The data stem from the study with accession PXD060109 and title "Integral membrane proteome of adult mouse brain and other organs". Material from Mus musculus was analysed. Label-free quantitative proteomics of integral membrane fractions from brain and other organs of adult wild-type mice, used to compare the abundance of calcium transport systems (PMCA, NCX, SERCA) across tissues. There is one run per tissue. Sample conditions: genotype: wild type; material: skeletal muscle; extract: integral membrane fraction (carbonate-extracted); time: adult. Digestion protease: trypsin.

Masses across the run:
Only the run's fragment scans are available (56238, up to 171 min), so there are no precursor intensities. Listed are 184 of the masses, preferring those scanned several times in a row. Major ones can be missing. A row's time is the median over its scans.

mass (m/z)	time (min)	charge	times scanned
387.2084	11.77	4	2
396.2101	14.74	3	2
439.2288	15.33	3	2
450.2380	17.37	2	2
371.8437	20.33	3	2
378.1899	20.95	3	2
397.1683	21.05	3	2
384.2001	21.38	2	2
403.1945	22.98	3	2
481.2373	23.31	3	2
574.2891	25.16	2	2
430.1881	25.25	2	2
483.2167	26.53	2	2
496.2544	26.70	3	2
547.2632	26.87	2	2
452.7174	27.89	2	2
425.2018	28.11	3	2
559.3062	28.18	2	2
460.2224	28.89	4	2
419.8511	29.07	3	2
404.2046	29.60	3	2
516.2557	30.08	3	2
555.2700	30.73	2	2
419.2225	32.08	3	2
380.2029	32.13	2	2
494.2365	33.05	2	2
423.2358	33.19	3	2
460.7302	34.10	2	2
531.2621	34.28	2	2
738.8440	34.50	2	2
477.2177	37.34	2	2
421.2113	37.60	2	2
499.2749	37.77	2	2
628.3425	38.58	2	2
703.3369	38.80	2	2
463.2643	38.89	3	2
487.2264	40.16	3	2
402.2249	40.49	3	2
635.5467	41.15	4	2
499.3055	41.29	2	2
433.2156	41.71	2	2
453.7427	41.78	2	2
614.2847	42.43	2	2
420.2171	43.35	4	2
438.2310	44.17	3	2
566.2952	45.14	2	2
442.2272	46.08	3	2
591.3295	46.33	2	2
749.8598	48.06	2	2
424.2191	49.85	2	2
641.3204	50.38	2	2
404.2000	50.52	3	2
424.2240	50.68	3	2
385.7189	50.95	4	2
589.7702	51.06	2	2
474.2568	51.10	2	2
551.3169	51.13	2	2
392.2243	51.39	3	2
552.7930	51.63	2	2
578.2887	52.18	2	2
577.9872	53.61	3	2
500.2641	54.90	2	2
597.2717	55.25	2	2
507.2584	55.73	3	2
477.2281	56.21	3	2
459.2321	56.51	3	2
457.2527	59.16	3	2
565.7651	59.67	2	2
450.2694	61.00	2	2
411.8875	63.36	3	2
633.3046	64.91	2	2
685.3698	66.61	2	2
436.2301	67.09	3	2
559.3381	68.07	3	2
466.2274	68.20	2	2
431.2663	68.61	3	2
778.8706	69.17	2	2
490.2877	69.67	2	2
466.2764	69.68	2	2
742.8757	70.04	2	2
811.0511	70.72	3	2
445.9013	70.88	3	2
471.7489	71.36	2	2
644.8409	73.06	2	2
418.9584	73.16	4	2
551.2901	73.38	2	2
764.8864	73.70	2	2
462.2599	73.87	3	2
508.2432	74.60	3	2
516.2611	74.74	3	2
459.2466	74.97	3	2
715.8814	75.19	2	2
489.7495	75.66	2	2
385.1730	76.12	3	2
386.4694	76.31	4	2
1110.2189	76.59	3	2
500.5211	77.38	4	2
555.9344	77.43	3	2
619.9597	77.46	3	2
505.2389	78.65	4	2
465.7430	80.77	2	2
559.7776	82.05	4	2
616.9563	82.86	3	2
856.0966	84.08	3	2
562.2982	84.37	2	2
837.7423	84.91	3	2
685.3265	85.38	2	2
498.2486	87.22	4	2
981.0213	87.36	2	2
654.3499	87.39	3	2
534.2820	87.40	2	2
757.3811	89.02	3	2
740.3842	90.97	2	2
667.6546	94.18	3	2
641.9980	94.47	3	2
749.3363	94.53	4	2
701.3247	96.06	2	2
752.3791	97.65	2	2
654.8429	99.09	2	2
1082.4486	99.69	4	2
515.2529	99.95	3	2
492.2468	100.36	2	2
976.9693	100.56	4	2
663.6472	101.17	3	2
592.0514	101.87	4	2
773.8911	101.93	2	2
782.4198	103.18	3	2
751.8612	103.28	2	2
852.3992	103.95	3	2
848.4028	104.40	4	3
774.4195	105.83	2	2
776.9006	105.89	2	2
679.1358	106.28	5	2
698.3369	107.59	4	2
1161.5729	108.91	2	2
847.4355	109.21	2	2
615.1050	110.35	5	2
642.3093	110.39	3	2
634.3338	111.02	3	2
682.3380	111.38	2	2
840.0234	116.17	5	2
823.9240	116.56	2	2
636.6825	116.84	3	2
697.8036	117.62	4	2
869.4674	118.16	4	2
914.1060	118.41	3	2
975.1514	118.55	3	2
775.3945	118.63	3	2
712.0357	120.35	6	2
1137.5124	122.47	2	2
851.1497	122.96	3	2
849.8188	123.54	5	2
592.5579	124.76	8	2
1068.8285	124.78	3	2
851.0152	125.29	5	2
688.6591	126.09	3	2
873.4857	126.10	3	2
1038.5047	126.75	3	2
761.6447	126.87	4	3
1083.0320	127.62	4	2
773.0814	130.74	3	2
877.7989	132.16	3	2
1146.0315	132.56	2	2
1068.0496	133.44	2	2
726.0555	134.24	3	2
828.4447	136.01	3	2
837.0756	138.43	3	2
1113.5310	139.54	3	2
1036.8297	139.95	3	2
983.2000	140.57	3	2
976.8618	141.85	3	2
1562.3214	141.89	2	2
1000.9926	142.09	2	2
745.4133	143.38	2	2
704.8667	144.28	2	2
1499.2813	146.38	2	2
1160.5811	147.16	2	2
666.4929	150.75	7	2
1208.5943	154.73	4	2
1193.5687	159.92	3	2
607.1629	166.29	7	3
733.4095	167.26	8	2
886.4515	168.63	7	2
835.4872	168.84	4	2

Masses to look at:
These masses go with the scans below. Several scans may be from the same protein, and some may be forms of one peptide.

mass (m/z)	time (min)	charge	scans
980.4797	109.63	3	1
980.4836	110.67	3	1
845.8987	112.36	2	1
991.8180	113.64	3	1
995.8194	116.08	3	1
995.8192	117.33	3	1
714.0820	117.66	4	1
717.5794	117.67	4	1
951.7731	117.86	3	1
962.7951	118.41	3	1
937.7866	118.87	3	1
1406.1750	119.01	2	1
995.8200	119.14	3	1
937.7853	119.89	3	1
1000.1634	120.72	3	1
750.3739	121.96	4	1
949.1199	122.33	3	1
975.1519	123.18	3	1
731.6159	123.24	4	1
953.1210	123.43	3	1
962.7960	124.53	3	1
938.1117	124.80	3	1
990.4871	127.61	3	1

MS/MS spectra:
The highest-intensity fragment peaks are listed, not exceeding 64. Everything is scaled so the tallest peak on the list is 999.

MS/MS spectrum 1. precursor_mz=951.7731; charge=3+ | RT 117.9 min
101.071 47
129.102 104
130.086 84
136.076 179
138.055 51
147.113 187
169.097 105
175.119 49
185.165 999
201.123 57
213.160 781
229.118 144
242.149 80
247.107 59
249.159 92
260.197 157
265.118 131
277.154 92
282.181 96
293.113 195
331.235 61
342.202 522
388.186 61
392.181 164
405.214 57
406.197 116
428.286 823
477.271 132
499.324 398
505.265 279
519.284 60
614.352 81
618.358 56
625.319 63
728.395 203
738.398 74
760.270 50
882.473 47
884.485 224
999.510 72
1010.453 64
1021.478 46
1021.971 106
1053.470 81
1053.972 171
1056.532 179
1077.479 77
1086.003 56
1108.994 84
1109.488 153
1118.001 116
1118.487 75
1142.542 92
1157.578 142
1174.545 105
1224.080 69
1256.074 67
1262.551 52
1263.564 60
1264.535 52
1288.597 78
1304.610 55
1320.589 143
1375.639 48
Peptide call: IVEYLQSYDEITAM(+15.99)TGDGVNDAPALK + an aluminium ion in place of three protons (+23.958 Da) (site open) - 90%
Protein: Sarcoplasmic/endoplasmic reticulum calcium ATPase 1 (Atp2a1, Q8R429)
Peaks accounted for: a2 = 185.165; y4 = 428.286; b2 = 213.160; b3 = 342.202; y5 = 499.324; b4 = 505.265; y9 = 884.485; y7 = 728.395; EY internal = 293.113; y1 = 147.113; Imm-Y = 136.076; y11 = 1056.532; VEY internal = 392.181; y2 = 260.197; y21-H2O(2+) = 1109.488; VE internal = 229.118; y12 = 1157.578; a4 = 477.271; EY-CO internal = 265.118; EYL internal = 406.197; AP internal = 169.097; y1-H2O = 129.102; PAL internal = 282.181; YL-CO internal = 249.159; YL internal = 277.154; y1-NH3 = 130.086; y6 = 614.352; LQ internal = 242.149; y21(2+) = 1118.487; y10 = 999.510; y3 = 331.235; EYL-H2O internal = 388.186; YLQ internal = 405.214; VE-CO internal = 201.123; y13 = 1304.610; b10 = 1264.535; y14 = 1375.639; Imm-Q = 101.071

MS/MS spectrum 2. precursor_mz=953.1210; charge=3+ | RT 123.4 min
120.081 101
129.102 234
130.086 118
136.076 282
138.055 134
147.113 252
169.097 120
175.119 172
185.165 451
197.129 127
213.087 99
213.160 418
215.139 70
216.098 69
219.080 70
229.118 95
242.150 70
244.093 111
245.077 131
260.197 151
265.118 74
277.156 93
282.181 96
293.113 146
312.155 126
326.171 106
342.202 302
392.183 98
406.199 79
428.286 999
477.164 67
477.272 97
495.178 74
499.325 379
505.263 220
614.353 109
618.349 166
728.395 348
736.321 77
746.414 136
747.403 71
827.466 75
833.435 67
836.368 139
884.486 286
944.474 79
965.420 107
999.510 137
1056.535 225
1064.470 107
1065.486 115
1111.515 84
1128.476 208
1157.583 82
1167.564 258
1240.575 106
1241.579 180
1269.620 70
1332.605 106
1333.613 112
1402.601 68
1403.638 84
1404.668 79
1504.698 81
Compared with scan 1, the neutral mass is about 4.04 Da heavier. Recurring here: that scan's y2, y4, y5, y6, y7, y9, y10 and y11.
Peptide call: IVEYLQSYDEITAM(+15.99)T(+27.99)GDGVNDAPALK - 75% / IVEYLQSYDEIT(+27.99)AM(+15.99)TGDGVNDAPALK - 15%
Same sequence; the site is what is uncertain.
Protein: Sarcoplasmic/endoplasmic reticulum calcium ATPase 1 (Atp2a1, Q8R429)
Peaks accounted for under the best match: y4 = 428.286; a2 = 185.165; b2 = 213.160; y5 = 499.325; y7 = 728.395; b3 = 342.202; y9 = 884.486; Imm-Y = 136.076; y12-H2O = 1167.564; y1 = 147.113; y1-H2O = 129.102; y11 = 1056.535; b4 = 505.263; b5 = 618.349; y2 = 260.197; EY internal = 293.113; y10 = 999.510; b6 = 746.414; DE internal = 245.077; IT-H2O internal = 197.129; AP internal = 169.097; y1-NH3 = 130.086; y13 13C = 1333.613; y6 = 614.353; y13 = 1332.605; b10 = 1240.575; VEY internal = 392.183; a4 = 477.272; PAL internal = 282.181; VE internal = 229.118; YL internal = 277.156; y14 = 1403.638; b9 = 1111.515; y15 = 1504.698; EYL internal = 406.199; y8 = 827.466; EY-CO internal = 265.118; AM(+15.99) internal = 219.080; LQ internal = 242.150; IT internal = 215.139; QS internal = 216.098; b7 = 833.435

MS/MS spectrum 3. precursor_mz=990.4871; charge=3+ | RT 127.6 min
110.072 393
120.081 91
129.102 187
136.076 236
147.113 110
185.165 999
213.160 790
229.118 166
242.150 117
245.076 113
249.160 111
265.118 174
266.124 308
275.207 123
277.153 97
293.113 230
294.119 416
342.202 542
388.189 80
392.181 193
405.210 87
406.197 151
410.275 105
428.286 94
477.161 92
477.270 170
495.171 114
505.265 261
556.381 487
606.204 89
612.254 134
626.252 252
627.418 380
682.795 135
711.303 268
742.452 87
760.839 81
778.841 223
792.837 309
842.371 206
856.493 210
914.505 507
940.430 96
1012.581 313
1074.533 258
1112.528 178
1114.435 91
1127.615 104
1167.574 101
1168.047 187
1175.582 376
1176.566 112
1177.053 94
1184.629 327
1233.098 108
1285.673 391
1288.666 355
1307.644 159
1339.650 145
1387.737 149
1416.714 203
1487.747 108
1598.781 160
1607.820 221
Peptide call: IVEYLQSYDEIT(+27.99)AMTGDGVNDAPALKK - 45% / IVEYLQS(+27.99)YDEITAMTGDGVNDAPALKK - 40%
Same sequence; the site is what is uncertain.
Protein: Sarcoplasmic/endoplasmic reticulum calcium ATPase 1 (Atp2a1, Q8R429)
Peaks accounted for under the best match: a2 = 185.165; b2 = 213.160; b3 = 342.202; y5 = 556.381; y13 = 1285.673; y6 = 627.418; y12 = 1184.629; y10 = 1012.581; b4 = 505.265; Imm-Y = 136.076; EY internal = 293.113; y8 = 856.493; y14 = 1416.714; VEY internal = 392.181; y22-NH3(2+) = 1168.047; y1-H2O = 129.102; y21(2+) = 1112.528; EY-CO internal = 265.118; a4 = 477.270; VE internal = 229.118; y16-H2O = 1598.781; EYL internal = 406.197; y2 = 275.207; LQ internal = 242.150; SYDE internal = 495.171; DE internal = 245.076; YL-CO internal = 249.160; y1 = 147.113; y23(2+) = 1233.098; y15 = 1487.747; PALK internal = 410.275; y11 = 1127.615; YL internal = 277.153; YLQ internal = 405.210; y7 = 742.452; EYL-H2O internal = 388.189

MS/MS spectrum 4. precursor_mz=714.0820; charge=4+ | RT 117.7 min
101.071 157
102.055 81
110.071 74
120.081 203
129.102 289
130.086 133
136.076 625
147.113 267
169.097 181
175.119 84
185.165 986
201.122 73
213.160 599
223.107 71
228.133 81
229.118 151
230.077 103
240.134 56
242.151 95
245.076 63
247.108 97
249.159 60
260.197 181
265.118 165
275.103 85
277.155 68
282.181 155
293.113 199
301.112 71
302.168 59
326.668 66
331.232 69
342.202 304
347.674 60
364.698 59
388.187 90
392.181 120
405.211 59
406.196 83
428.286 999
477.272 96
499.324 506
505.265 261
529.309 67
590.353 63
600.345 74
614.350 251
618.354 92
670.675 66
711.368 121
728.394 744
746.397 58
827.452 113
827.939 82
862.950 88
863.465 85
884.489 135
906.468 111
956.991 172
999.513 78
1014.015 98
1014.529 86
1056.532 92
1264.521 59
Same neutral mass as scan 1, at another charge and at about the same time. Shared peaks include that scan's y3, y4, y5, y6, y7, y9, y10 and y11.
Peptide call: IVEYLQSYDEITAM(+15.99)TGDGVNDAPALK, carrying an aluminium ion in place of three protons (+23.958 Da) at an undetermined site - 90%
Protein: Sarcoplasmic/endoplasmic reticulum calcium ATPase 1 (Atp2a1, Q8R429)
Peaks accounted for: y4 = 428.286; a2 = 185.165; y7 = 728.394; Imm-Y = 136.076; b2 = 213.160; y5 = 499.324; b3 = 342.202; y1-H2O = 129.102; y1 = 147.113; b4 = 505.265; y6 = 614.350; EY internal = 293.113; y2 = 260.197; AP internal = 169.097; EY-CO internal = 265.118; Imm-Q = 101.071; PAL internal = 282.181; VE internal = 229.118; y9 = 884.489; y1-NH3 = 130.086; y7-NH3 = 711.368; VEY internal = 392.181; ND internal = 230.077; a4 = 477.272; LQ internal = 242.151; y11 = 1056.532; b5 = 618.354; EYL-H2O internal = 388.187; EY-H2O internal = 275.103; EYL internal = 406.196; Imm-E = 102.055; y10 = 999.513; VE-CO internal = 201.122; NDA internal = 301.112; y3 = 331.232; YL internal = 277.155; a5 = 590.353; YL-CO internal = 249.159; b10 = 1264.521; YLQ internal = 405.211; y7(2+) = 364.698; APA internal = 240.134

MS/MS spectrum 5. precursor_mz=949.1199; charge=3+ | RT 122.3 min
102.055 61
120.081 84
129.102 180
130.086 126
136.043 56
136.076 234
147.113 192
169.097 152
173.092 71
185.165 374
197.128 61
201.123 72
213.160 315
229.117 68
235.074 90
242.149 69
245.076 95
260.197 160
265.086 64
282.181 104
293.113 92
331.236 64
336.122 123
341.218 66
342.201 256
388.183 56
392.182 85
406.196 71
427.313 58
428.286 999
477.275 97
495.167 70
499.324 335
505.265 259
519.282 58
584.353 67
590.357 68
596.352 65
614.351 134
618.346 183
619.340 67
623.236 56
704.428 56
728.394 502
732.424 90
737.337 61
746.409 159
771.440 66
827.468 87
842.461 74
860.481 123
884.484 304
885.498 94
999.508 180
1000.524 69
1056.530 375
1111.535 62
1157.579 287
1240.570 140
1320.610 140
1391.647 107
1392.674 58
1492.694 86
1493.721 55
Peptide call: unknown

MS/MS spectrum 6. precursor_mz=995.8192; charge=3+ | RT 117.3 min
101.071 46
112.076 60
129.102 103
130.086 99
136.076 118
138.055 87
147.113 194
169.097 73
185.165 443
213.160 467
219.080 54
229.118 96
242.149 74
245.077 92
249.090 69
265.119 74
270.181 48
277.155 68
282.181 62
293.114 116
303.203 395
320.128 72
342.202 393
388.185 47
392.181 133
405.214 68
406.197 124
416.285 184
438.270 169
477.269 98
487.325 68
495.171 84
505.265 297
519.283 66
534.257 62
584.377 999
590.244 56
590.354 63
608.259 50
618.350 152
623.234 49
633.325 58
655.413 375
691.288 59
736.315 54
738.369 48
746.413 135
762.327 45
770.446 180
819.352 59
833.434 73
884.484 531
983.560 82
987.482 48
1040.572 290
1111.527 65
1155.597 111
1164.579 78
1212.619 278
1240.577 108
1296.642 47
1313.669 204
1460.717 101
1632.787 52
Relative to scan 4, the neutral mass is about 132.14 Da heavier. The peaks in common include scan 4's b2, b3, b4, b5 and y1.
Peptide call: IVEYLQSYDEITAM(+15.99)TGDGVNDAPALK(+27.99)K - 90%
Protein: Sarcoplasmic/endoplasmic reticulum calcium ATPase 1 (Atp2a1, Q8R429)
Peaks accounted for: y5 = 584.377; y8 = 884.484; b2 = 213.160; a2 = 185.165; y2 = 303.203; b3 = 342.202; y6 = 655.413; b4 = 505.265; y10 = 1040.572; y12 = 1212.619; y13 = 1313.669; y1 = 147.113; y3 = 416.285; y7 = 770.446; PALK(+27.99) internal = 438.270; b5 = 618.350; b6 = 746.413; VEY internal = 392.181; EYL internal = 406.197; Imm-Y = 136.076; EY internal = 293.114; y11 = 1155.597; b10 = 1240.577; y1-H2O = 129.102; y14 = 1460.717; y1-NH3 = 130.086; a4 = 477.269; VE internal = 229.118; DE internal = 245.077; SYDE internal = 495.171; y9 = 983.560; LQ internal = 242.149; EY-CO internal = 265.119; b7 = 833.434; AP internal = 169.097; TAM(+15.99) internal = 320.128; M(+15.99)T internal = 249.090; YL internal = 277.155; YLQ internal = 405.214; y4 = 487.325; b9 = 1111.527; a5 = 590.354; PAL internal = 282.181; EYLQ internal = 534.257; AM(+15.99) internal = 219.080; y16 = 1632.787; LK(+27.99) internal = 270.181; y13-NH3 = 1296.642; EYL-H2O internal = 388.185; Imm-Q = 101.071

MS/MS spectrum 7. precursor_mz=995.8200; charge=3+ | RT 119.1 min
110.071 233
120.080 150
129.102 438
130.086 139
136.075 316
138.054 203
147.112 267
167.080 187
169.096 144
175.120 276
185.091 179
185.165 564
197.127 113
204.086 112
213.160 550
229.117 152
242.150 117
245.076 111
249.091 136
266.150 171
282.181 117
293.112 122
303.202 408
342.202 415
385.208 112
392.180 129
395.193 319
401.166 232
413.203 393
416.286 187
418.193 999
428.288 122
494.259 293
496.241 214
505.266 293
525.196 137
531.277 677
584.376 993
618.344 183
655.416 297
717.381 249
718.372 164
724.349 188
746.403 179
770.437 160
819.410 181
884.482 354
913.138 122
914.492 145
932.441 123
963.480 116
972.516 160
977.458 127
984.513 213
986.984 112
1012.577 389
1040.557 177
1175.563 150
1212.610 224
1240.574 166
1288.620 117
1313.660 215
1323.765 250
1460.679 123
The same precursor as scan 6, but 2 min later. Shared peaks include that scan's y3, y5, y6, y7, y8, y10, y12 and y13.
Peptide call: IVEYLQSYDEITAM(+15.99)TGDGVNDAPALK(+27.99)K - 90%
Protein: Sarcoplasmic/endoplasmic reticulum calcium ATPase 1 (Atp2a1, Q8R429)
Peaks accounted for: y5 = 584.376; a2 = 185.165; b2 = 213.160; y1-H2O = 129.102; b3 = 342.202; y2 = 303.202; y8 = 884.482; Imm-Y = 136.075; y6 = 655.416; b4 = 505.266; y1 = 147.112; y12 = 1212.610; y13 = 1313.660; y3 = 416.286; b5 = 618.344; b6 = 746.403; y10 = 1040.557; b10 = 1240.574; y7 = 770.437; VE internal = 229.117; y22-H2O(2+) = 1175.563; AP internal = 169.096; y1-NH3 = 130.086; M(+15.99)T internal = 249.091; VEY internal = 392.180; y14 = 1460.679; EY internal = 293.112; LQ internal = 242.150; PAL internal = 282.181; DE internal = 245.076

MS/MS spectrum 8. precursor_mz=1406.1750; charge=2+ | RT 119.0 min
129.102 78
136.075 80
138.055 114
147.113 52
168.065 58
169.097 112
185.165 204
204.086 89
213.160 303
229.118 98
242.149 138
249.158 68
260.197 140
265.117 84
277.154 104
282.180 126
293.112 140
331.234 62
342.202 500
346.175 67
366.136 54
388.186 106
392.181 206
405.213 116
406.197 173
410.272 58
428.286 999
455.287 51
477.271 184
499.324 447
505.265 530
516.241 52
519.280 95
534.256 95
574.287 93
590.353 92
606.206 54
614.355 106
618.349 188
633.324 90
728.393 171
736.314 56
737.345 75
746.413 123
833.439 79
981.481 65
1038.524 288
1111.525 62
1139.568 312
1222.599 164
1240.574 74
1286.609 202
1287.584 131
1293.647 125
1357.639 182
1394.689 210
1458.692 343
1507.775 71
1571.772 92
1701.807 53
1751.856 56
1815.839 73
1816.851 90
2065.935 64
Against scan 1, this peptide measures about 41.96 Da lighter. Recurring here: that scan's b4, y1, y2, y3, y4, y5, y6 and y7.
Peptide call: IVEYLQSYDEITAM(+15.99)TGD(-18.01)GVNDAPALK - 85%
Protein: Sarcoplasmic/endoplasmic reticulum calcium ATPase 1 (Atp2a1, Q8R429)
Peaks accounted for: y4 = 428.286; b4 = 505.265; b3 = 342.202; y5 = 499.324; y15 = 1458.692; y12 = 1139.568; b2 = 213.160; y11 = 1038.524; y15-CH4SO = 1394.689; VEY internal = 392.181; a2 = 185.165; y13 = 1286.609; b5 = 618.349; a4 = 477.271; y14 = 1357.639; EYL internal = 406.197; y7 = 728.393; y13-CH4SO = 1222.599; y2 = 260.197; EY internal = 293.112; LQ internal = 242.149; PAL internal = 282.180; y14-CH4SO = 1293.647; b6 = 746.413; YLQ internal = 405.213; AP internal = 169.097; y6 = 614.355; EYL-H2O internal = 388.186; YL internal = 277.154; VE internal = 229.118; EYLQ internal = 534.256; a5 = 590.353; y16 = 1571.772; y18 13C = 1816.851; EY-CO internal = 265.117; Imm-Y = 136.075; b7 = 833.439; y1-H2O = 129.102; b10 = 1240.574; y18 = 1815.839; y16-CH4SO = 1507.775; YL-CO internal = 249.158; y20 = 2065.935; y3 = 331.234; b9 = 1111.525; y1 = 147.113

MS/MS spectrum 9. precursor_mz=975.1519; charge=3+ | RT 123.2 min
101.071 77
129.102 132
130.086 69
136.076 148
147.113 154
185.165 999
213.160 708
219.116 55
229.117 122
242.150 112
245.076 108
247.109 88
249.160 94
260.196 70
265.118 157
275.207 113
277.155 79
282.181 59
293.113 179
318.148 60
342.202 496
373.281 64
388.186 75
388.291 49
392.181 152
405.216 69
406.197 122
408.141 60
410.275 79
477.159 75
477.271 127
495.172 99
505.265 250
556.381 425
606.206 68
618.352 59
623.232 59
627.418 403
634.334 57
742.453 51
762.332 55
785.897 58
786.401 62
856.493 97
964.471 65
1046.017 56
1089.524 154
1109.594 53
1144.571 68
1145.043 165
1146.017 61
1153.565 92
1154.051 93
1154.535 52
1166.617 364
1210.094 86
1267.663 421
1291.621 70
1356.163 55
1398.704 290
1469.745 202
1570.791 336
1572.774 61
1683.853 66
Compared with scan 8, the neutral mass is about 112.10 Da heavier. The peaks in common include that scan's b2, b3, b4, b5 and y1. Shifted by that mass: scan 8's y13 to 1398.704 (y14 here), y14 to 1469.745 (y15 here), y15 to 1570.791 (y16 here).
Peptide call: IVEYLQSYDEITAMTGD(-18.01)GVNDAPALKK - 85%
Protein: Sarcoplasmic/endoplasmic reticulum calcium ATPase 1 (Atp2a1, Q8R429)
Peaks accounted for: a2 = 185.165; b2 = 213.160; b3 = 342.202; y5 = 556.381; y13 = 1267.663; y6 = 627.418; y12 = 1166.617; y16 = 1570.791; y14 = 1398.704; b4 = 505.265; y15 = 1469.745; EY internal = 293.113; y22-NH3(2+) = 1145.043; EY-CO internal = 265.118; y1 = 147.113; y21(2+) = 1089.524; VEY internal = 392.181; Imm-Y = 136.076; y1-H2O = 129.102; a4 = 477.271; EYL internal = 406.197; VE internal = 229.117; y2 = 275.207; LQ internal = 242.150; DE internal = 245.076; SYDE internal = 495.172; y8 = 856.493; YL-CO internal = 249.160; y23(2+) = 1210.094; PALK internal = 410.275; YL internal = 277.155; Imm-Q = 101.071; EYL-H2O internal = 388.186; y24(2+) = 1291.621; YLQ internal = 405.216; y1-NH3 = 130.086; y19(2+) = 964.471; y16(2+) 13C = 786.401; YDE internal = 408.141; PAL internal = 282.181; b5 = 618.352; y16(2+) = 785.897; y13(2+) = 634.334; y11 = 1109.594; y7 = 742.453; y3 = 388.291

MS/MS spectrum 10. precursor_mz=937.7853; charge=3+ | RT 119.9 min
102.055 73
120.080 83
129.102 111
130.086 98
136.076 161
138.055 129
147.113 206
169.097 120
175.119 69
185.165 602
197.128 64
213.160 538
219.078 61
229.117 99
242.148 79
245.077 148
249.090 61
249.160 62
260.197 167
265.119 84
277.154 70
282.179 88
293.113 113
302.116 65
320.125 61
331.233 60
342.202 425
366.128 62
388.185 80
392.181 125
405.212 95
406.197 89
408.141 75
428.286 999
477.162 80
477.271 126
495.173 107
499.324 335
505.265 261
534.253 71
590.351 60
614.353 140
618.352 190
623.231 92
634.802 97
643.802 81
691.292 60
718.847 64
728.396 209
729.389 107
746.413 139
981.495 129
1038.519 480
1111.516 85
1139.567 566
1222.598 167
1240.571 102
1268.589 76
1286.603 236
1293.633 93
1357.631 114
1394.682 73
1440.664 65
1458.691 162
Same neutral mass as scan 8, in a different charge state. Recurring here: scan 8's y5, y6, y7, y11, y12, y13, y14 and y15.
Peptide call: IVEYLQSYDEITAM(+15.99)TGD(-18.01)GVNDAPALK - 85%
Protein: Sarcoplasmic/endoplasmic reticulum calcium ATPase 1 (Atp2a1, Q8R429)
Peaks accounted for: y4 = 428.286; a2 = 185.165; y12 = 1139.567; b2 = 213.160; y11 = 1038.519; b3 = 342.202; y5 = 499.324; b4 = 505.265; y13 = 1286.603; y7 = 728.396; y1 = 147.113; b5 = 618.352; y13-CH4SO = 1222.598; y2 = 260.197; y15 = 1458.691; Imm-Y = 136.076; DE internal = 245.077; y6 = 614.353; b6 = 746.413; y10 = 981.495; a4 = 477.271; VEY internal = 392.181; AP internal = 169.097; y14 = 1357.631; EY internal = 293.113; y1-H2O = 129.102; SYDE internal = 495.173; b6-NH3 = 729.389; b10 = 1240.571; VE internal = 229.117; y1-NH3 = 130.086; y13-H2O(2+) = 634.802; YLQ internal = 405.212; EYL internal = 406.197; PAL internal = 282.179; b9 = 1111.516; EY-CO internal = 265.119; y13(2+) = 643.802; EYL-H2O internal = 388.185; LQ internal = 242.148; y13-H2O = 1268.589; YDE internal = 408.141; Imm-E = 102.055; y15-CH4SO = 1394.682; EYLQ internal = 534.253; YL internal = 277.154; TAM(+15.99)-H2O internal = 302.116; y15-H2O = 1440.664; SYD internal = 366.128; YL-CO internal = 249.160; M(+15.99)T internal = 249.090; TAM(+15.99) internal = 320.125; AM(+15.99) internal = 219.078; y3 = 331.233; a5 = 590.351

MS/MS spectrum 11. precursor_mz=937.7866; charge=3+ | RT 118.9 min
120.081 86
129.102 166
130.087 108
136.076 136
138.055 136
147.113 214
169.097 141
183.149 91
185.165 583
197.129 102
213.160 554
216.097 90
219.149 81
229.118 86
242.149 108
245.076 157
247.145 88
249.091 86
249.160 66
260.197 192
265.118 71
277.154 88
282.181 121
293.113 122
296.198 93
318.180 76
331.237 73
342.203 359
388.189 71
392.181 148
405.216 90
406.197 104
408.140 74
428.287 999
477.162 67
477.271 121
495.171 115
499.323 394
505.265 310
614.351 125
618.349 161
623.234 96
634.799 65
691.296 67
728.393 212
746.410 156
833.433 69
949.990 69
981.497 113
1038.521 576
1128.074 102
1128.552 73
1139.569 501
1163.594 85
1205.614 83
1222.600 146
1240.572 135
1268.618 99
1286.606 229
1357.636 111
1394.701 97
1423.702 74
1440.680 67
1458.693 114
The same neutral mass as scan 8, at another charge and at about the same time. Shared peaks include that scan's y5, y6, y7, y11, y12, y13, y14 and y15.
Peptide call: IVEYLQSYDEITAM(+15.99)TGD(-18.01)GVNDAPALK - 85%
Protein: Sarcoplasmic/endoplasmic reticulum calcium ATPase 1 (Atp2a1, Q8R429)
Peaks accounted for: y4 = 428.287; a2 = 185.165; y11 = 1038.521; b2 = 213.160; y12 = 1139.569; y5 = 499.323; b3 = 342.203; b4 = 505.265; y13 = 1286.606; y1 = 147.113; y7 = 728.393; y2 = 260.197; y1-H2O = 129.102; b5 = 618.349; DE internal = 245.076; b6 = 746.410; VEY internal = 392.181; y13-CH4SO = 1222.600; AP internal = 169.097; Imm-Y = 136.076; b10 = 1240.572; y6 = 614.351; EY internal = 293.113; PAL internal = 282.181; a4 = 477.271; SYDE internal = 495.171; y15 = 1458.693; y10 = 981.497; y14 = 1357.636; y1-NH3 = 130.087; LQ internal = 242.149; EYL internal = 406.197; YLQ internal = 405.216; QS internal = 216.097; YL internal = 277.154; M(+15.99)T internal = 249.091; VE internal = 229.118; YDE internal = 408.140; y3 = 331.237; EY-CO internal = 265.118; EYL-H2O internal = 388.189; b7 = 833.433; y15-H2O = 1440.680; YL-CO internal = 249.160; y13-H2O(2+) = 634.799

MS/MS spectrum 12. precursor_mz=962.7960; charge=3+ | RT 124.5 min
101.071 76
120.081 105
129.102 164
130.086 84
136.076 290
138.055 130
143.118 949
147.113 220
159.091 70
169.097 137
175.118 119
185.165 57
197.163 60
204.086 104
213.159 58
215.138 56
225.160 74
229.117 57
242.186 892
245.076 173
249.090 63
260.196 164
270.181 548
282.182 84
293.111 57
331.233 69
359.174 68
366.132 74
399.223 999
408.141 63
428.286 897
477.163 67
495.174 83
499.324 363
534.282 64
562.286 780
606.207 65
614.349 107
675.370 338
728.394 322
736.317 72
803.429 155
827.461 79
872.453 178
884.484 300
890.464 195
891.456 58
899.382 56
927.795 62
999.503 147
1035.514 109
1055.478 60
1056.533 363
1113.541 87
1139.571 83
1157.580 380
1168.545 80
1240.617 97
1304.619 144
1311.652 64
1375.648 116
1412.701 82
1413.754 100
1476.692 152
Relative to scan 4, this peptide measures about 33.07 Da heavier. The peaks in common include scan 4's y3, y4, y5, y6, y7, y9, y10 and y11.
Peptide call: (+57.02)-IVEYLQSYDEITAM(+15.99)TGDGVNDAPALK - 70%
Protein: Sarcoplasmic/endoplasmic reticulum calcium ATPase 1 (Atp2a1, Q8R429), if the peptide is right
Peaks accounted for: b3 = 399.223; a1 = 143.118; y4 = 428.286; a2 = 242.186; b4 = 562.286; b2 = 270.181; y12 = 1157.580; y11 = 1056.533; y5 = 499.324; b5 = 675.370; y7 = 728.394; y9 = 884.484; Imm-Y = 136.076; y1 = 147.113; b7 = 890.464; b7-H2O = 872.453; DE internal = 245.076; y1-H2O = 129.102; y2 = 260.196; b6 = 803.429; y15 = 1476.692; y10 = 999.503; y13 = 1304.619; AP internal = 169.097; y14 = 1375.648; b8-H2O = 1035.514; y6 = 614.349; y13-CH4SO = 1240.617; y1-NH3 = 130.086; PAL internal = 282.182; y12-H2O = 1139.571; SYDE internal = 495.174; y15-CH4SO = 1412.701; b9 = 1168.545; y8 = 827.461; Imm-Q = 101.071; SYD internal = 366.132; y3 = 331.233; y14-CH4SO = 1311.652; M(+15.99)T internal = 249.090; YDE internal = 408.141; VE internal = 229.117; EY internal = 293.111; IT internal = 215.138

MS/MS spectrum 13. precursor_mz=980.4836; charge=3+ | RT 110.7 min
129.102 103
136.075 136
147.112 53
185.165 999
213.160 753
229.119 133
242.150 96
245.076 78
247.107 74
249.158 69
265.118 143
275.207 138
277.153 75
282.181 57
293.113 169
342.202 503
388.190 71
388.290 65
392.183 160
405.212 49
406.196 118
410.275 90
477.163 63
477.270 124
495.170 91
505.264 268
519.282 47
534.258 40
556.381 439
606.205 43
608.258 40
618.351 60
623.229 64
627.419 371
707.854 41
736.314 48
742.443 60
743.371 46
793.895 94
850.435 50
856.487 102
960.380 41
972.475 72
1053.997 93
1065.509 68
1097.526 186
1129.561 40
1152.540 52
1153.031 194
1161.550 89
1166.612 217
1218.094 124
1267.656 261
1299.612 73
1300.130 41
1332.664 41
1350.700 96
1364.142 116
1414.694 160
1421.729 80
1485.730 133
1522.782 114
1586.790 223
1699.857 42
Against scan 9, the neutral mass is about 16.00 Da heavier. Recurring here: scan 9's y2, y3, y5, y6, y7, y8, y12 and y13. Moved by the same mass, divided by the ion's charge: scan 9's y14 to 1414.694, y15 to 1485.730, y16 to 1586.790, y16(2+) to 793.895, y19(2+) to 972.475.
Peptide call: IVEYLQSYDEITAM(+15.99)TGD(-18.01)GVNDAPALKK - 85%
Protein: Sarcoplasmic/endoplasmic reticulum calcium ATPase 1 (Atp2a1, Q8R429)
Peaks accounted for: a2 = 185.165; b2 = 213.160; b3 = 342.202; y5 = 556.381; y6 = 627.419; b4 = 505.264; y13 = 1267.656; y16 = 1586.790; y12 = 1166.612; y22-NH3(2+) = 1153.031; y21(2+) = 1097.526; EY internal = 293.113; y14 = 1414.694; VEY internal = 392.183; EY-CO internal = 265.118; y2 = 275.207; Imm-Y = 136.075; VE internal = 229.119; y15 = 1485.730; a4 = 477.270; y23(2+) = 1218.094; EYL internal = 406.196; y25(2+) = 1364.142; y16-CH4SO = 1522.782; y1-H2O = 129.102; y8 = 856.487; y14-CH4SO = 1350.700; LQ internal = 242.150; y16(2+) = 793.895; y20(2+) = 1053.997; SYDE internal = 495.170; PALK internal = 410.275; y22(2+) = 1161.550; y15-CH4SO = 1421.729; DE internal = 245.076; YL internal = 277.153; y24(2+) = 1299.612; y19(2+) = 972.475; YL-CO internal = 249.158; y3 = 388.290; b5 = 618.351; y7 = 742.443; PAL internal = 282.181; y1 = 147.112; y22-H2O(2+) = 1152.540; y17(2+) = 850.435; YLQ internal = 405.212; y15(2+) = 743.371; y17 = 1699.857; y14(2+) = 707.854; EYLQ internal = 534.258

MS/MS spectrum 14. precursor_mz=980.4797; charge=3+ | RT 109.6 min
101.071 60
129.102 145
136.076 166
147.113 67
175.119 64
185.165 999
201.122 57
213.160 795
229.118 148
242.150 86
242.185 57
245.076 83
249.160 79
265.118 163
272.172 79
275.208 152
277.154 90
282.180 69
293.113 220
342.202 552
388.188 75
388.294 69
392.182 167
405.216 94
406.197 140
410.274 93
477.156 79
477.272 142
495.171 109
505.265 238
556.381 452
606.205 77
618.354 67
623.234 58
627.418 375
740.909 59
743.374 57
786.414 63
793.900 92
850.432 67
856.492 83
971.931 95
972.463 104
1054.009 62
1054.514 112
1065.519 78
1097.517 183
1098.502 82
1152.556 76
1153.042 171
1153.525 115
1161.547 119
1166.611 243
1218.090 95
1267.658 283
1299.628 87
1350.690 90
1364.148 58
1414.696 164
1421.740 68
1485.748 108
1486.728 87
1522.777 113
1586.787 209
The same precursor as scan 13. The peaks in common include scan 13's y17(2+), y19(2+), y20(2+), y21(2+), y22(2+), y23(2+), y24(2+) and y25(2+).
Peptide call: IVEYLQSYDEITAM(+15.99)TGD(-18.01)GVNDAPALKK - 80% / IVEYLQSYDEITAM(+15.99)TGDGVND(-18.01)APALKK - 5%
Same sequence; the site is what is uncertain.
Protein: Sarcoplasmic/endoplasmic reticulum calcium ATPase 1 (Atp2a1, Q8R429)
Peaks accounted for under the best match: a2 = 185.165; b2 = 213.160; b3 = 342.202; y5 = 556.381; y6 = 627.418; y13 = 1267.658; y12 = 1166.611; b4 = 505.265; EY internal = 293.113; y16 = 1586.787; y21(2+) = 1097.517; y22-NH3(2+) = 1153.042; VEY internal = 392.182; Imm-Y = 136.076; y14 = 1414.696; EY-CO internal = 265.118; y2 = 275.208; VE internal = 229.118; y1-H2O = 129.102; a4 = 477.272; EYL internal = 406.197; y22(2+) = 1161.547; y16-CH4SO = 1522.777; y20(2+) 13C = 1054.514; SYDE internal = 495.171; y15 = 1485.748; y19(2+) = 972.463; y23(2+) = 1218.090; YLQ internal = 405.216; PALK internal = 410.274; y16(2+) = 793.900; YL internal = 277.154; y24(2+) = 1299.628; LQ internal = 242.150; y8 = 856.492; DE internal = 245.076; YL-CO internal = 249.160; y21-CH4SO(2+) = 1065.519; y22-H2O(2+) = 1152.556; EYL-H2O internal = 388.188; PAL internal = 282.180; y3 = 388.294; y15-CH4SO = 1421.740; b5 = 618.354; y17(2+) = 850.432; y1 = 147.113; y20(2+) = 1054.009; Imm-Q = 101.071; y25(2+) = 1364.148; VE-CO internal = 201.122; LK internal = 242.185; y15(2+) = 743.374

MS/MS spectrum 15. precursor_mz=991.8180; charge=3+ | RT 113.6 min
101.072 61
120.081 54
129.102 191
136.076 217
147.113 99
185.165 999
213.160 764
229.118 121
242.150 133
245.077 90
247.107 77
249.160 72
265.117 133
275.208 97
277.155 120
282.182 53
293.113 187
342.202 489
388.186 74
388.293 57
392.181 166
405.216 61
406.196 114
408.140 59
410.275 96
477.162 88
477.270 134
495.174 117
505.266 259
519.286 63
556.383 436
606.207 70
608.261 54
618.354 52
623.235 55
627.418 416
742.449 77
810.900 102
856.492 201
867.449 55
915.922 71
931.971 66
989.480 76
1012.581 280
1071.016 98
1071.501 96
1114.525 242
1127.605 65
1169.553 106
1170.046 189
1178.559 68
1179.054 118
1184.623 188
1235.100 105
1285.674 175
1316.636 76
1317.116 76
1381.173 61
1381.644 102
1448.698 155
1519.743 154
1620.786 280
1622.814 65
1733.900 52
Compared with scan 9, the neutral mass is about 50.00 Da heavier. Shared peaks include that scan's b5, y1, y2, y3, y5, y6, y7 and y8. Moved by the same mass, divided by the ion's charge: scan 9's y14 to 1448.698, y15 to 1519.743, y16 to 1620.786, y16(2+) to 810.900, y19(2+) to 989.480.
Peptide call: IVEYLQSYDEITAM(+31.99)TGDGVNDAPALKK - 90%
Protein: Sarcoplasmic/endoplasmic reticulum calcium ATPase 1 (Atp2a1, Q8R429)
Peaks accounted for: a2 = 185.165; b2 = 213.160; b3 = 342.202; y5 = 556.383; y6 = 627.418; y10 = 1012.581; y16 = 1620.786; b4 = 505.266; y21(2+) = 1114.525; Imm-Y = 136.076; y8 = 856.492; y1-H2O = 129.102; y22-NH3(2+) = 1170.046; y12 = 1184.623; EY internal = 293.113; y13 = 1285.674; VEY internal = 392.181; y14 = 1448.698; y15 = 1519.743; a4 = 477.270; LQ internal = 242.150; EY-CO internal = 265.117; VE internal = 229.118; YL internal = 277.155; y22(2+) 13C = 1179.054; SYDE internal = 495.174; EYL internal = 406.196; y22-H2O(2+) = 1169.553; y23(2+) = 1235.100; y16(2+) = 810.900; y1 = 147.113; y20(2+) = 1071.016; y2 = 275.208; PALK internal = 410.275; DE internal = 245.077; y7 = 742.449; y19(2+) = 989.480; y24(2+) = 1316.636; EYL-H2O internal = 388.186; YL-CO internal = 249.160; y22(2+) = 1178.559; y18(2+) = 931.971; y11 = 1127.605; y25(2+) = 1381.173; Imm-Q = 101.072; YLQ internal = 405.216; YDE internal = 408.140; y3 = 388.293; y17(2+) = 867.449; PAL internal = 282.182; y17 = 1733.900; b5 = 618.354

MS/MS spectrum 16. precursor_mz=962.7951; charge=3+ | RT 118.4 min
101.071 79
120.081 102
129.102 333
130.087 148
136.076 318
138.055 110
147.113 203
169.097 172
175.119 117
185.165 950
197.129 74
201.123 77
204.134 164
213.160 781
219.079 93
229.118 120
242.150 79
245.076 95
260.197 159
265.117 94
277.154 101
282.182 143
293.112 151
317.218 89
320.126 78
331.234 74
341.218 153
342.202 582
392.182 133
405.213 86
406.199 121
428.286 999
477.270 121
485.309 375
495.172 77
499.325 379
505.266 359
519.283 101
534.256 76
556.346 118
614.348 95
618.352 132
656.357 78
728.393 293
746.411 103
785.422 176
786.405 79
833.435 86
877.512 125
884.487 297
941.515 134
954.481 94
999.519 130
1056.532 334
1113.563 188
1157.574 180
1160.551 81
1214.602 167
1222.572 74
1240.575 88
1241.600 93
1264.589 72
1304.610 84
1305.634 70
Peptide call: IVEYLQSYDEITAM(+15.99)TGD(+57.02)GVNDAPALK - 40% / IVEYLQSYDEITAM(+15.99)TGDGVND(+57.02)APALK - 10%
Same sequence; the site is what is uncertain.
Protein: Sarcoplasmic/endoplasmic reticulum calcium ATPase 1 (Atp2a1, Q8R429), if the peptide is right
Peaks accounted for under the best match: y4 = 428.286; a2 = 185.165; b2 = 213.160; b3 = 342.202; y5 = 499.325; b4 = 505.266; y10 = 1056.532; y1-H2O = 129.102; Imm-Y = 136.076; y9 = 884.487; y7 = 728.393; y1 = 147.113; y11 = 1113.563; AP internal = 169.097; y12 = 1214.602; y2 = 260.197; EY internal = 293.112; y1-NH3 = 130.087; PAL internal = 282.182; VEY internal = 392.182; b5 = 618.352; EYL internal = 406.199; a4 = 477.270; VE internal = 229.118; b6 = 746.411; YL internal = 277.154; DE internal = 245.076; y6 = 614.348; EY-CO internal = 265.117; AM(+15.99) internal = 219.079; b10 = 1240.575; b7 = 833.435; YLQ internal = 405.213; Imm-Q = 101.071; LQ internal = 242.150; TAM(+15.99) internal = 320.126; VE-CO internal = 201.123; SYDE internal = 495.172; EYLQ internal = 534.256; b10-H2O = 1222.572; y3 = 331.234; y23-NH3(2+) = 1264.589

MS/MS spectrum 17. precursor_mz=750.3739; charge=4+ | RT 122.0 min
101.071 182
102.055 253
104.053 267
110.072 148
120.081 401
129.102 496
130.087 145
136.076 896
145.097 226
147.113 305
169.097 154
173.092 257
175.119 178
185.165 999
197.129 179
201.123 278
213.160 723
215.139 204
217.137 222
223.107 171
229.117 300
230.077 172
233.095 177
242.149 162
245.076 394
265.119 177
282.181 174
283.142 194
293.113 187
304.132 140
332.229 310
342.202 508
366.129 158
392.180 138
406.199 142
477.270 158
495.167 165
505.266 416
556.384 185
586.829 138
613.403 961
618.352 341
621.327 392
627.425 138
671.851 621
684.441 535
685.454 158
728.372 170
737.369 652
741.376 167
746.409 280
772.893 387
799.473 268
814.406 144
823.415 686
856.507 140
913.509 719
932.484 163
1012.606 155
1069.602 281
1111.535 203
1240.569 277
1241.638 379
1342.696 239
Relative to scan 15, this peptide measures about 25.03 Da heavier. Shared peaks include that scan's b2, b3, b4, b5 and y1. Shifted by that mass, divided by the ion's charge: scan 15's y16(2+) to 823.415.
Peptide call: IVEYLQSYDEITAMTGDGVNDAPALK(+57.02)K - 90%
Protein: Sarcoplasmic/endoplasmic reticulum calcium ATPase 1 (Atp2a1, Q8R429)
Peaks accounted for: a2 = 185.165; y5 = 613.403; Imm-Y = 136.076; b2 = 213.160; y8 = 913.509; y16(2+) = 823.415; y14(2+) = 737.369; y13(2+) = 671.851; y6 = 684.441; b3 = 342.202; y1-H2O = 129.102; b4 = 505.266; DE internal = 245.076; y12(2+) = 621.327; y15(2+) = 772.893; y12 = 1241.638; b5 = 618.352; y2 = 332.229; y1 = 147.113; VE internal = 229.117; y10 = 1069.602; b6 = 746.409; VE-CO internal = 201.123; b10 = 1240.569; y7 = 799.473; Imm-M = 104.053; TA internal = 173.092; Imm-E = 102.055; y13 = 1342.696; TA-CO internal = 145.097; IT internal = 215.139; b9 = 1111.535; EY internal = 293.113; Imm-Q = 101.071; IT-H2O internal = 197.129; EY-CO internal = 265.119; MT internal = 233.095; PAL internal = 282.181; ND internal = 230.077; y14-H2O(2+) = 728.372; LQ internal = 242.149; SYD internal = 366.129; a4 = 477.270; AP internal = 169.097; y1-NH3 = 130.087; y16-H2O(2+) = 814.406; EYL internal = 406.199; TAM internal = 304.132; VEY internal = 392.180

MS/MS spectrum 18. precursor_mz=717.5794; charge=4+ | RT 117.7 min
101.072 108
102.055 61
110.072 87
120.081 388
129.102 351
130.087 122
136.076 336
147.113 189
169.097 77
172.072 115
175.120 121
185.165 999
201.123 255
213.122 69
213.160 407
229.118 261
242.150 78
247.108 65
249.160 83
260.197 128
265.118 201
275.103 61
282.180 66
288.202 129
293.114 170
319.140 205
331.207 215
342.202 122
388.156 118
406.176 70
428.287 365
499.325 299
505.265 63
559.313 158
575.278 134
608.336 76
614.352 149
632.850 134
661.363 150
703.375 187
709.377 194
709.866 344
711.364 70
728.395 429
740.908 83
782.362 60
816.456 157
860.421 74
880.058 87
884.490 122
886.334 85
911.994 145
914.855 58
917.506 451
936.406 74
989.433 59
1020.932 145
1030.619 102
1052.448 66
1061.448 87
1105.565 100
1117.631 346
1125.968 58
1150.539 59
Peptide call: IVEYLQSYDEITAM(+15.99)TGDGVNDAPALK with a calcium ion in place of two protons (+37.947 Da); the site is not settled - 40%
Protein: Sarcoplasmic/endoplasmic reticulum calcium ATPase 1 (Atp2a1, Q8R429), if the peptide is right
Peaks accounted for: a2 = 185.165; y7 = 728.395; b2 = 213.160; y4 = 428.287; y1-H2O = 129.102; Imm-Y = 136.076; y5 = 499.325; y1 = 147.113; y6 = 614.352; y2 = 260.197; y9 = 884.490; y1-NH3 = 130.087; b3 = 342.202; Imm-Q = 101.072; y20(2+) = 1061.448; y18(2+) = 936.406; y7-NH3 = 711.364; PAL internal = 282.180; y20-H2O(2+) = 1052.448; b4 = 505.265; Imm-E = 102.055

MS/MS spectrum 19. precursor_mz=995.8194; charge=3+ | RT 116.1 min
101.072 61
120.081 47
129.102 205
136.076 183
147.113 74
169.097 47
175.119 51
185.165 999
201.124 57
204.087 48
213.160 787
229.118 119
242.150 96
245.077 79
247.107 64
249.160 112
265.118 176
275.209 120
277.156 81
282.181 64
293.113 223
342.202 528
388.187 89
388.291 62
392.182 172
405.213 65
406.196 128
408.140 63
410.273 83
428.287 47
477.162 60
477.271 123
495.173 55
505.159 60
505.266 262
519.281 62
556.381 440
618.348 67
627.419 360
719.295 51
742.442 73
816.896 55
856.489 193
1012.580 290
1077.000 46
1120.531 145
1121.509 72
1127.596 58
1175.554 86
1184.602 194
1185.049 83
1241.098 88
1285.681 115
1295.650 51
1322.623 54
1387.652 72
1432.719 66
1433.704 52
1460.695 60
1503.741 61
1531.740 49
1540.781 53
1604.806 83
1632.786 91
Same precursor as scan 6. A modification may sit on another residue here, which would move the fragments between the two sites. The peaks in common include that scan's b2, b3, b4, b5, y1 and y16.
Peptide call: IVEYLQSYDEIT(+27.99)AM(+15.99)TGDGVNDAPALKK - 60% / IVEYLQSYDEITAM(+15.99)T(+27.99)GDGVNDAPALKK - 25%
Same sequence; the site is what is uncertain.
Protein: Sarcoplasmic/endoplasmic reticulum calcium ATPase 1 (Atp2a1, Q8R429)
Peaks accounted for under the best match: a2 = 185.165; b2 = 213.160; b3 = 342.202; y5 = 556.381; y6 = 627.419; y10 = 1012.580; b4 = 505.266; EY internal = 293.113; y1-H2O = 129.102; y8 = 856.489; Imm-Y = 136.076; EY-CO internal = 265.118; VEY internal = 392.182; y21(2+) = 1120.531; EYL internal = 406.196; a4 = 477.271; y2 = 275.209; VE internal = 229.118; y13 = 1285.681; YL-CO internal = 249.160; LQ internal = 242.150; y16 = 1632.786; EYL-H2O internal = 388.187; y23(2+) = 1241.098; y22-H2O(2+) = 1175.554; PALK internal = 410.273; YL internal = 277.156; DE internal = 245.077; y1 = 147.113; y7 = 742.442; b5 = 618.348; y14 = 1432.719; YLQ internal = 405.213; PAL internal = 282.181; YDE internal = 408.140; y3 = 388.291; Imm-Q = 101.072; y15 = 1503.741; y11 = 1127.596; VE-CO internal = 201.124; y16(2+) = 816.896; SYDE internal = 495.173; y24(2+) = 1322.623; AP internal = 169.097; y20(2+) = 1077.000

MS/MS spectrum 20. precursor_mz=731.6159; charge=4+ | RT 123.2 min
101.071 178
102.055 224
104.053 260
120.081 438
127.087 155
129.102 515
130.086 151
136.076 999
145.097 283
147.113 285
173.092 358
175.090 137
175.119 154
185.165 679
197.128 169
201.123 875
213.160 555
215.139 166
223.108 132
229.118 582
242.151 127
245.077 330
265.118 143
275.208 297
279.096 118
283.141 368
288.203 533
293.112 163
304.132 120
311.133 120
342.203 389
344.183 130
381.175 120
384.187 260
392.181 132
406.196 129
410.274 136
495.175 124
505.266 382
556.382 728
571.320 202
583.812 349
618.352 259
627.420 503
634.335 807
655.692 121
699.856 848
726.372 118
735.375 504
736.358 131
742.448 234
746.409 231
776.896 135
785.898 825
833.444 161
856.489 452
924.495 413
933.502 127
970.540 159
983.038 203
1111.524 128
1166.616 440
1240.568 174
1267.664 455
The same neutral mass as scan 9, at another charge and at about the same time. Recurring here: that scan's y5, y6, y7, y8, y12, y13, y13(2+) and y16(2+).
Peptide call: IVEYLQSYDEITAMTGD(-18.01)GVNDAPALKK - 85%
Protein: Sarcoplasmic/endoplasmic reticulum calcium ATPase 1 (Atp2a1, Q8R429)
Peaks accounted for: Imm-Y = 136.076; VE-CO internal = 201.123; y14(2+) = 699.856; y16(2+) = 785.898; y13(2+) = 634.335; y5 = 556.382; a2 = 185.165; VE internal = 229.118; b2 = 213.160; y1-H2O = 129.102; y15(2+) = 735.375; y6 = 627.420; y13 = 1267.664; y8 = 856.489; y12 = 1166.616; b3 = 342.203; b4 = 505.266; TA internal = 173.092; y12(2+) = 583.812; DE internal = 245.077; y2 = 275.208; y1 = 147.113; TA-CO internal = 145.097; Imm-M = 104.053; b5 = 618.352; y7 = 742.448; b6 = 746.409; Imm-E = 102.055; Imm-Q = 101.071; b10 = 1240.568; IT-H2O internal = 197.128; IT internal = 215.139; EY internal = 293.112; b7 = 833.444; y1-NH3 = 130.086; EY-CO internal = 265.118; PALK internal = 410.274; y16-H2O(2+) = 776.896; VEY internal = 392.181; EIT internal = 344.183; EYL internal = 406.196; b9 = 1111.524; LQ internal = 242.151; SYDE internal = 495.175; TAM internal = 304.132; GD(-18.01)GV internal = 311.133; y15-H2O(2+) = 726.372; YD internal = 279.096

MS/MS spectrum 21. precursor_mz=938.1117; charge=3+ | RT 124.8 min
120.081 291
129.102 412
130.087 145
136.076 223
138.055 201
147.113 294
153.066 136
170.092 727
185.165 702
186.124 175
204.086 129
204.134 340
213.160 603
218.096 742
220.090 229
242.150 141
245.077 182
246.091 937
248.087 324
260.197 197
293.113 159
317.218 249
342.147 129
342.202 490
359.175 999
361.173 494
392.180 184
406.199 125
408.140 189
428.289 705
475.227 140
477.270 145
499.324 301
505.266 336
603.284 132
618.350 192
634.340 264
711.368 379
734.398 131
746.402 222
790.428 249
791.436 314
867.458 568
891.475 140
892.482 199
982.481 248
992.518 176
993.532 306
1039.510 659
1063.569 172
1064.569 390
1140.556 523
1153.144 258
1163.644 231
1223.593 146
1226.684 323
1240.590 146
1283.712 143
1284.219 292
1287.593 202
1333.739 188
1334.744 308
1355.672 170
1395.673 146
Compared with scan 11, this peptide measures about 0.98 Da heavier. Shared peaks include that scan's b3, b4, b5, b6, y1, y2, y4 and y5. Moved by the same mass: that scan's y10 to 982.481, y11 to 1039.510, y12 to 1140.556, y13 to 1287.593.
Peptide call: IVEYLQSYDEITAM(+15.99)TGDGVN(-17.03)DAPALK - 75%
Protein: Sarcoplasmic/endoplasmic reticulum calcium ATPase 1 (Atp2a1, Q8R429), if the peptide is right
Peaks accounted for: y4 = 428.289; a2 = 185.165; y11 = 1039.510; b2 = 213.160; y9 = 867.458; y12 = 1140.556; b3 = 342.202; y1-H2O = 129.102; y7 = 711.368; b4 = 505.266; y5 = 499.324; y1 = 147.113; y10 = 982.481; Imm-Y = 136.076; b6 = 746.402; y13 = 1287.593; y2 = 260.197; b5 = 618.350; YDE internal = 408.140; VEY internal = 392.180; y13-CH4SO = 1223.593; y15-CH4SO = 1395.673; a4 = 477.270; y1-NH3 = 130.087; EYL internal = 406.199

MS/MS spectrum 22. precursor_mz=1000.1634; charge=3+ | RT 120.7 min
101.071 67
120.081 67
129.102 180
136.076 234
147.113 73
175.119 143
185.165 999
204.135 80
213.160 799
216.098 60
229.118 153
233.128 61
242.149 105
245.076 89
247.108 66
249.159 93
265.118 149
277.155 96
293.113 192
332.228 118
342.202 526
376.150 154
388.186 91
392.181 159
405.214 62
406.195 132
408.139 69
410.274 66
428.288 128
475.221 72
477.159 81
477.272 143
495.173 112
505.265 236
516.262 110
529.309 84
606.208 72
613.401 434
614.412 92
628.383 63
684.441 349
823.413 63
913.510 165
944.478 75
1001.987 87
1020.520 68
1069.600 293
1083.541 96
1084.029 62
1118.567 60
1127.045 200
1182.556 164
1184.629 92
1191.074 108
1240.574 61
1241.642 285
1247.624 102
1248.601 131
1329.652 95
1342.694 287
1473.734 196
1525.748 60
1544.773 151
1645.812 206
Same neutral mass as scan 17, in a different charge state. Recurring here: scan 17's y2, y5, y6, y8, y10, y12, y13 and y16(2+).
Peptide call: IVEYLQSYDEITAMTGDGVNDAPALK(+57.02)K - 75%
Protein: Sarcoplasmic/endoplasmic reticulum calcium ATPase 1 (Atp2a1, Q8R429), if the peptide is right
Peaks accounted for: a2 = 185.165; b2 = 213.160; b3 = 342.202; y5 = 613.401; y6 = 684.441; y10 = 1069.600; y13 = 1342.694; y12 = 1241.642; b4 = 505.265; Imm-Y = 136.076; y16 = 1645.812; y21(2+) = 1127.045; y14 = 1473.734; EY internal = 293.113; y1-H2O = 129.102; y8 = 913.510; y22-NH3(2+) = 1182.556; VEY internal = 392.181; VE internal = 229.118; y15 = 1544.773; EY-CO internal = 265.118; a4 = 477.272; EYL internal = 406.195; y3-NH3 = 428.288; y2 = 332.228; SYDE internal = 495.173; y22(2+) = 1191.074; LQ internal = 242.149; YL internal = 277.155; YL-CO internal = 249.159; y11 = 1184.629; EYL-H2O internal = 388.186; DE internal = 245.076; y19(2+) = 1001.987; y18(2+) = 944.478; y1 = 147.113; YDE internal = 408.139; Imm-Q = 101.071; y16(2+) = 823.413; YLQ internal = 405.214; b10 = 1240.574; QS internal = 216.098; b13 = 1525.748

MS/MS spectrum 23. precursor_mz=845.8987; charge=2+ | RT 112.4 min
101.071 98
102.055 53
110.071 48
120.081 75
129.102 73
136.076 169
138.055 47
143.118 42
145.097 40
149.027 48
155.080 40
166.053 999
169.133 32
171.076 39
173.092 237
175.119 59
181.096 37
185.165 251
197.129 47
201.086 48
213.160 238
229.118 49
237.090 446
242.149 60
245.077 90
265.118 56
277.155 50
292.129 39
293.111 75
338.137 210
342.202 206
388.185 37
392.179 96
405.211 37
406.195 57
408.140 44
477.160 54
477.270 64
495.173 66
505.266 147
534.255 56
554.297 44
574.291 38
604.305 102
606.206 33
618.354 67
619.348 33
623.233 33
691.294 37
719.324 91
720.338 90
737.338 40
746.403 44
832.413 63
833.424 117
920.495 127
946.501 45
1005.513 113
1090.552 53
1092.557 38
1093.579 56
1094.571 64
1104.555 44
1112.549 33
Relative to scan 10, this peptide measures about 1120.55 Da lighter. The peaks in common include scan 10's b2, b3, b4, b5 and b6. Shifted by that mass: that scan's y13 to 166.053 (y1 here), y15 to 338.137 (y3 here).
Peptide call: IVEYLQSYDEITAM(+15.99) - 99%
Protein: Sarcoplasmic/endoplasmic reticulum calcium ATPase 1 (Atp2a1, Q8R429)
Peaks accounted for: y1 = 166.053; y2 = 237.090; a2 = 185.165; b2 = 213.160; y2-CH4SO = 173.092; y3 = 338.137; b3 = 342.202; Imm-Y = 136.076; b4 = 505.266; Imm-Q = 101.071; VEY internal = 392.179; DE internal = 245.077; EY internal = 293.111; b5 = 618.354; SYDE internal = 495.173; a4 = 477.270; LQ internal = 242.149; EYL internal = 406.195; EY-CO internal = 265.118; EYLQ internal = 534.255; Imm-E = 102.055; YL internal = 277.155; VE internal = 229.118; YDE internal = 408.140; b6 = 746.403; YLQ internal = 405.211; EYL-H2O internal = 388.185

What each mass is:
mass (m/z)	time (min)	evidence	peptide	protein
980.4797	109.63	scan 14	IVEYLQSYDEITAM(+15.99)TGD(-18.01)GVNDAPALKK (site uncertain)	Atp2a1
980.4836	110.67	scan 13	IVEYLQSYDEITAM(+15.99)TGD(-18.01)GVNDAPALKK	Atp2a1
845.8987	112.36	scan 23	IVEYLQSYDEITAM(+15.99)	Atp2a1
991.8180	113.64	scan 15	IVEYLQSYDEITAM(+31.99)TGDGVNDAPALKK	Atp2a1
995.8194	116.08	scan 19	IVEYLQSYDEIT(+27.99)AM(+15.99)TGDGVNDAPALKK (site uncertain)	Atp2a1
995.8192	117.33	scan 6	IVEYLQSYDEITAM(+15.99)TGDGVNDAPALK(+27.99)K	Atp2a1
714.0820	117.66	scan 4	IVEYLQSYDEITAM(+15.99)TGDGVNDAPALK and an aluminium ion in place of three protons (+23.958 Da), position not fixed by the fragments	Atp2a1
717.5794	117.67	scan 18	IVEYLQSYDEITAM(+15.99)TGDGVNDAPALK plus a calcium ion in place of two protons (+37.947 Da), site not determined (only a guess)	Atp2a1, if the peptide is right
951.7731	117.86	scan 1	IVEYLQSYDEITAM(+15.99)TGDGVNDAPALK and an aluminium ion in place of three protons (+23.958 Da), position not fixed by the fragments	Atp2a1
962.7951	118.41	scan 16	IVEYLQSYDEITAM(+15.99)TGD(+57.02)GVNDAPALK (only a guess)	Atp2a1, if the peptide is right
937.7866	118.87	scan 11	IVEYLQSYDEITAM(+15.99)TGD(-18.01)GVNDAPALK	Atp2a1
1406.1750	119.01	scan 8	IVEYLQSYDEITAM(+15.99)TGD(-18.01)GVNDAPALK	Atp2a1
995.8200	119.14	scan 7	IVEYLQSYDEITAM(+15.99)TGDGVNDAPALK(+27.99)K	Atp2a1
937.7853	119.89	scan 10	IVEYLQSYDEITAM(+15.99)TGD(-18.01)GVNDAPALK	Atp2a1
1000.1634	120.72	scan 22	IVEYLQSYDEITAMTGDGVNDAPALK(+57.02)K (uncertain)	Atp2a1, if the peptide is right
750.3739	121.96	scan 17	IVEYLQSYDEITAMTGDGVNDAPALK(+57.02)K	Atp2a1
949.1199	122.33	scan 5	no label	-
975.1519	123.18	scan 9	IVEYLQSYDEITAMTGD(-18.01)GVNDAPALKK	Atp2a1
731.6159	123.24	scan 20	IVEYLQSYDEITAMTGD(-18.01)GVNDAPALKK	Atp2a1
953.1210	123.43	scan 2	IVEYLQSYDEITAM(+15.99)T(+27.99)GDGVNDAPALK (site uncertain)	Atp2a1
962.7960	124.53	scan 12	(+57.02)-IVEYLQSYDEITAM(+15.99)TGDGVNDAPALK (uncertain)	Atp2a1, if the peptide is right
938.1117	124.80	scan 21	IVEYLQSYDEITAM(+15.99)TGDGVN(-17.03)DAPALK (uncertain)	Atp2a1, if the peptide is right
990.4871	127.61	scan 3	IVEYLQSYDEIT(+27.99)AMTGDGVNDAPALKK (site uncertain)	Atp2a1

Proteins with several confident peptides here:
- Scans 1, 2, 3, 4, 6, 7, 8, 9, 10, 11, 13, 14, 15, 17, 19, 20 and 23: 3 peptides of Sarcoplasmic/endoplasmic reticulum calcium ATPase 1 (Atp2a1, Q8R429). These scans cover residues 687-713 of its 994 residues. Scans 12, 16, 18, 21 and 22 may belong here too.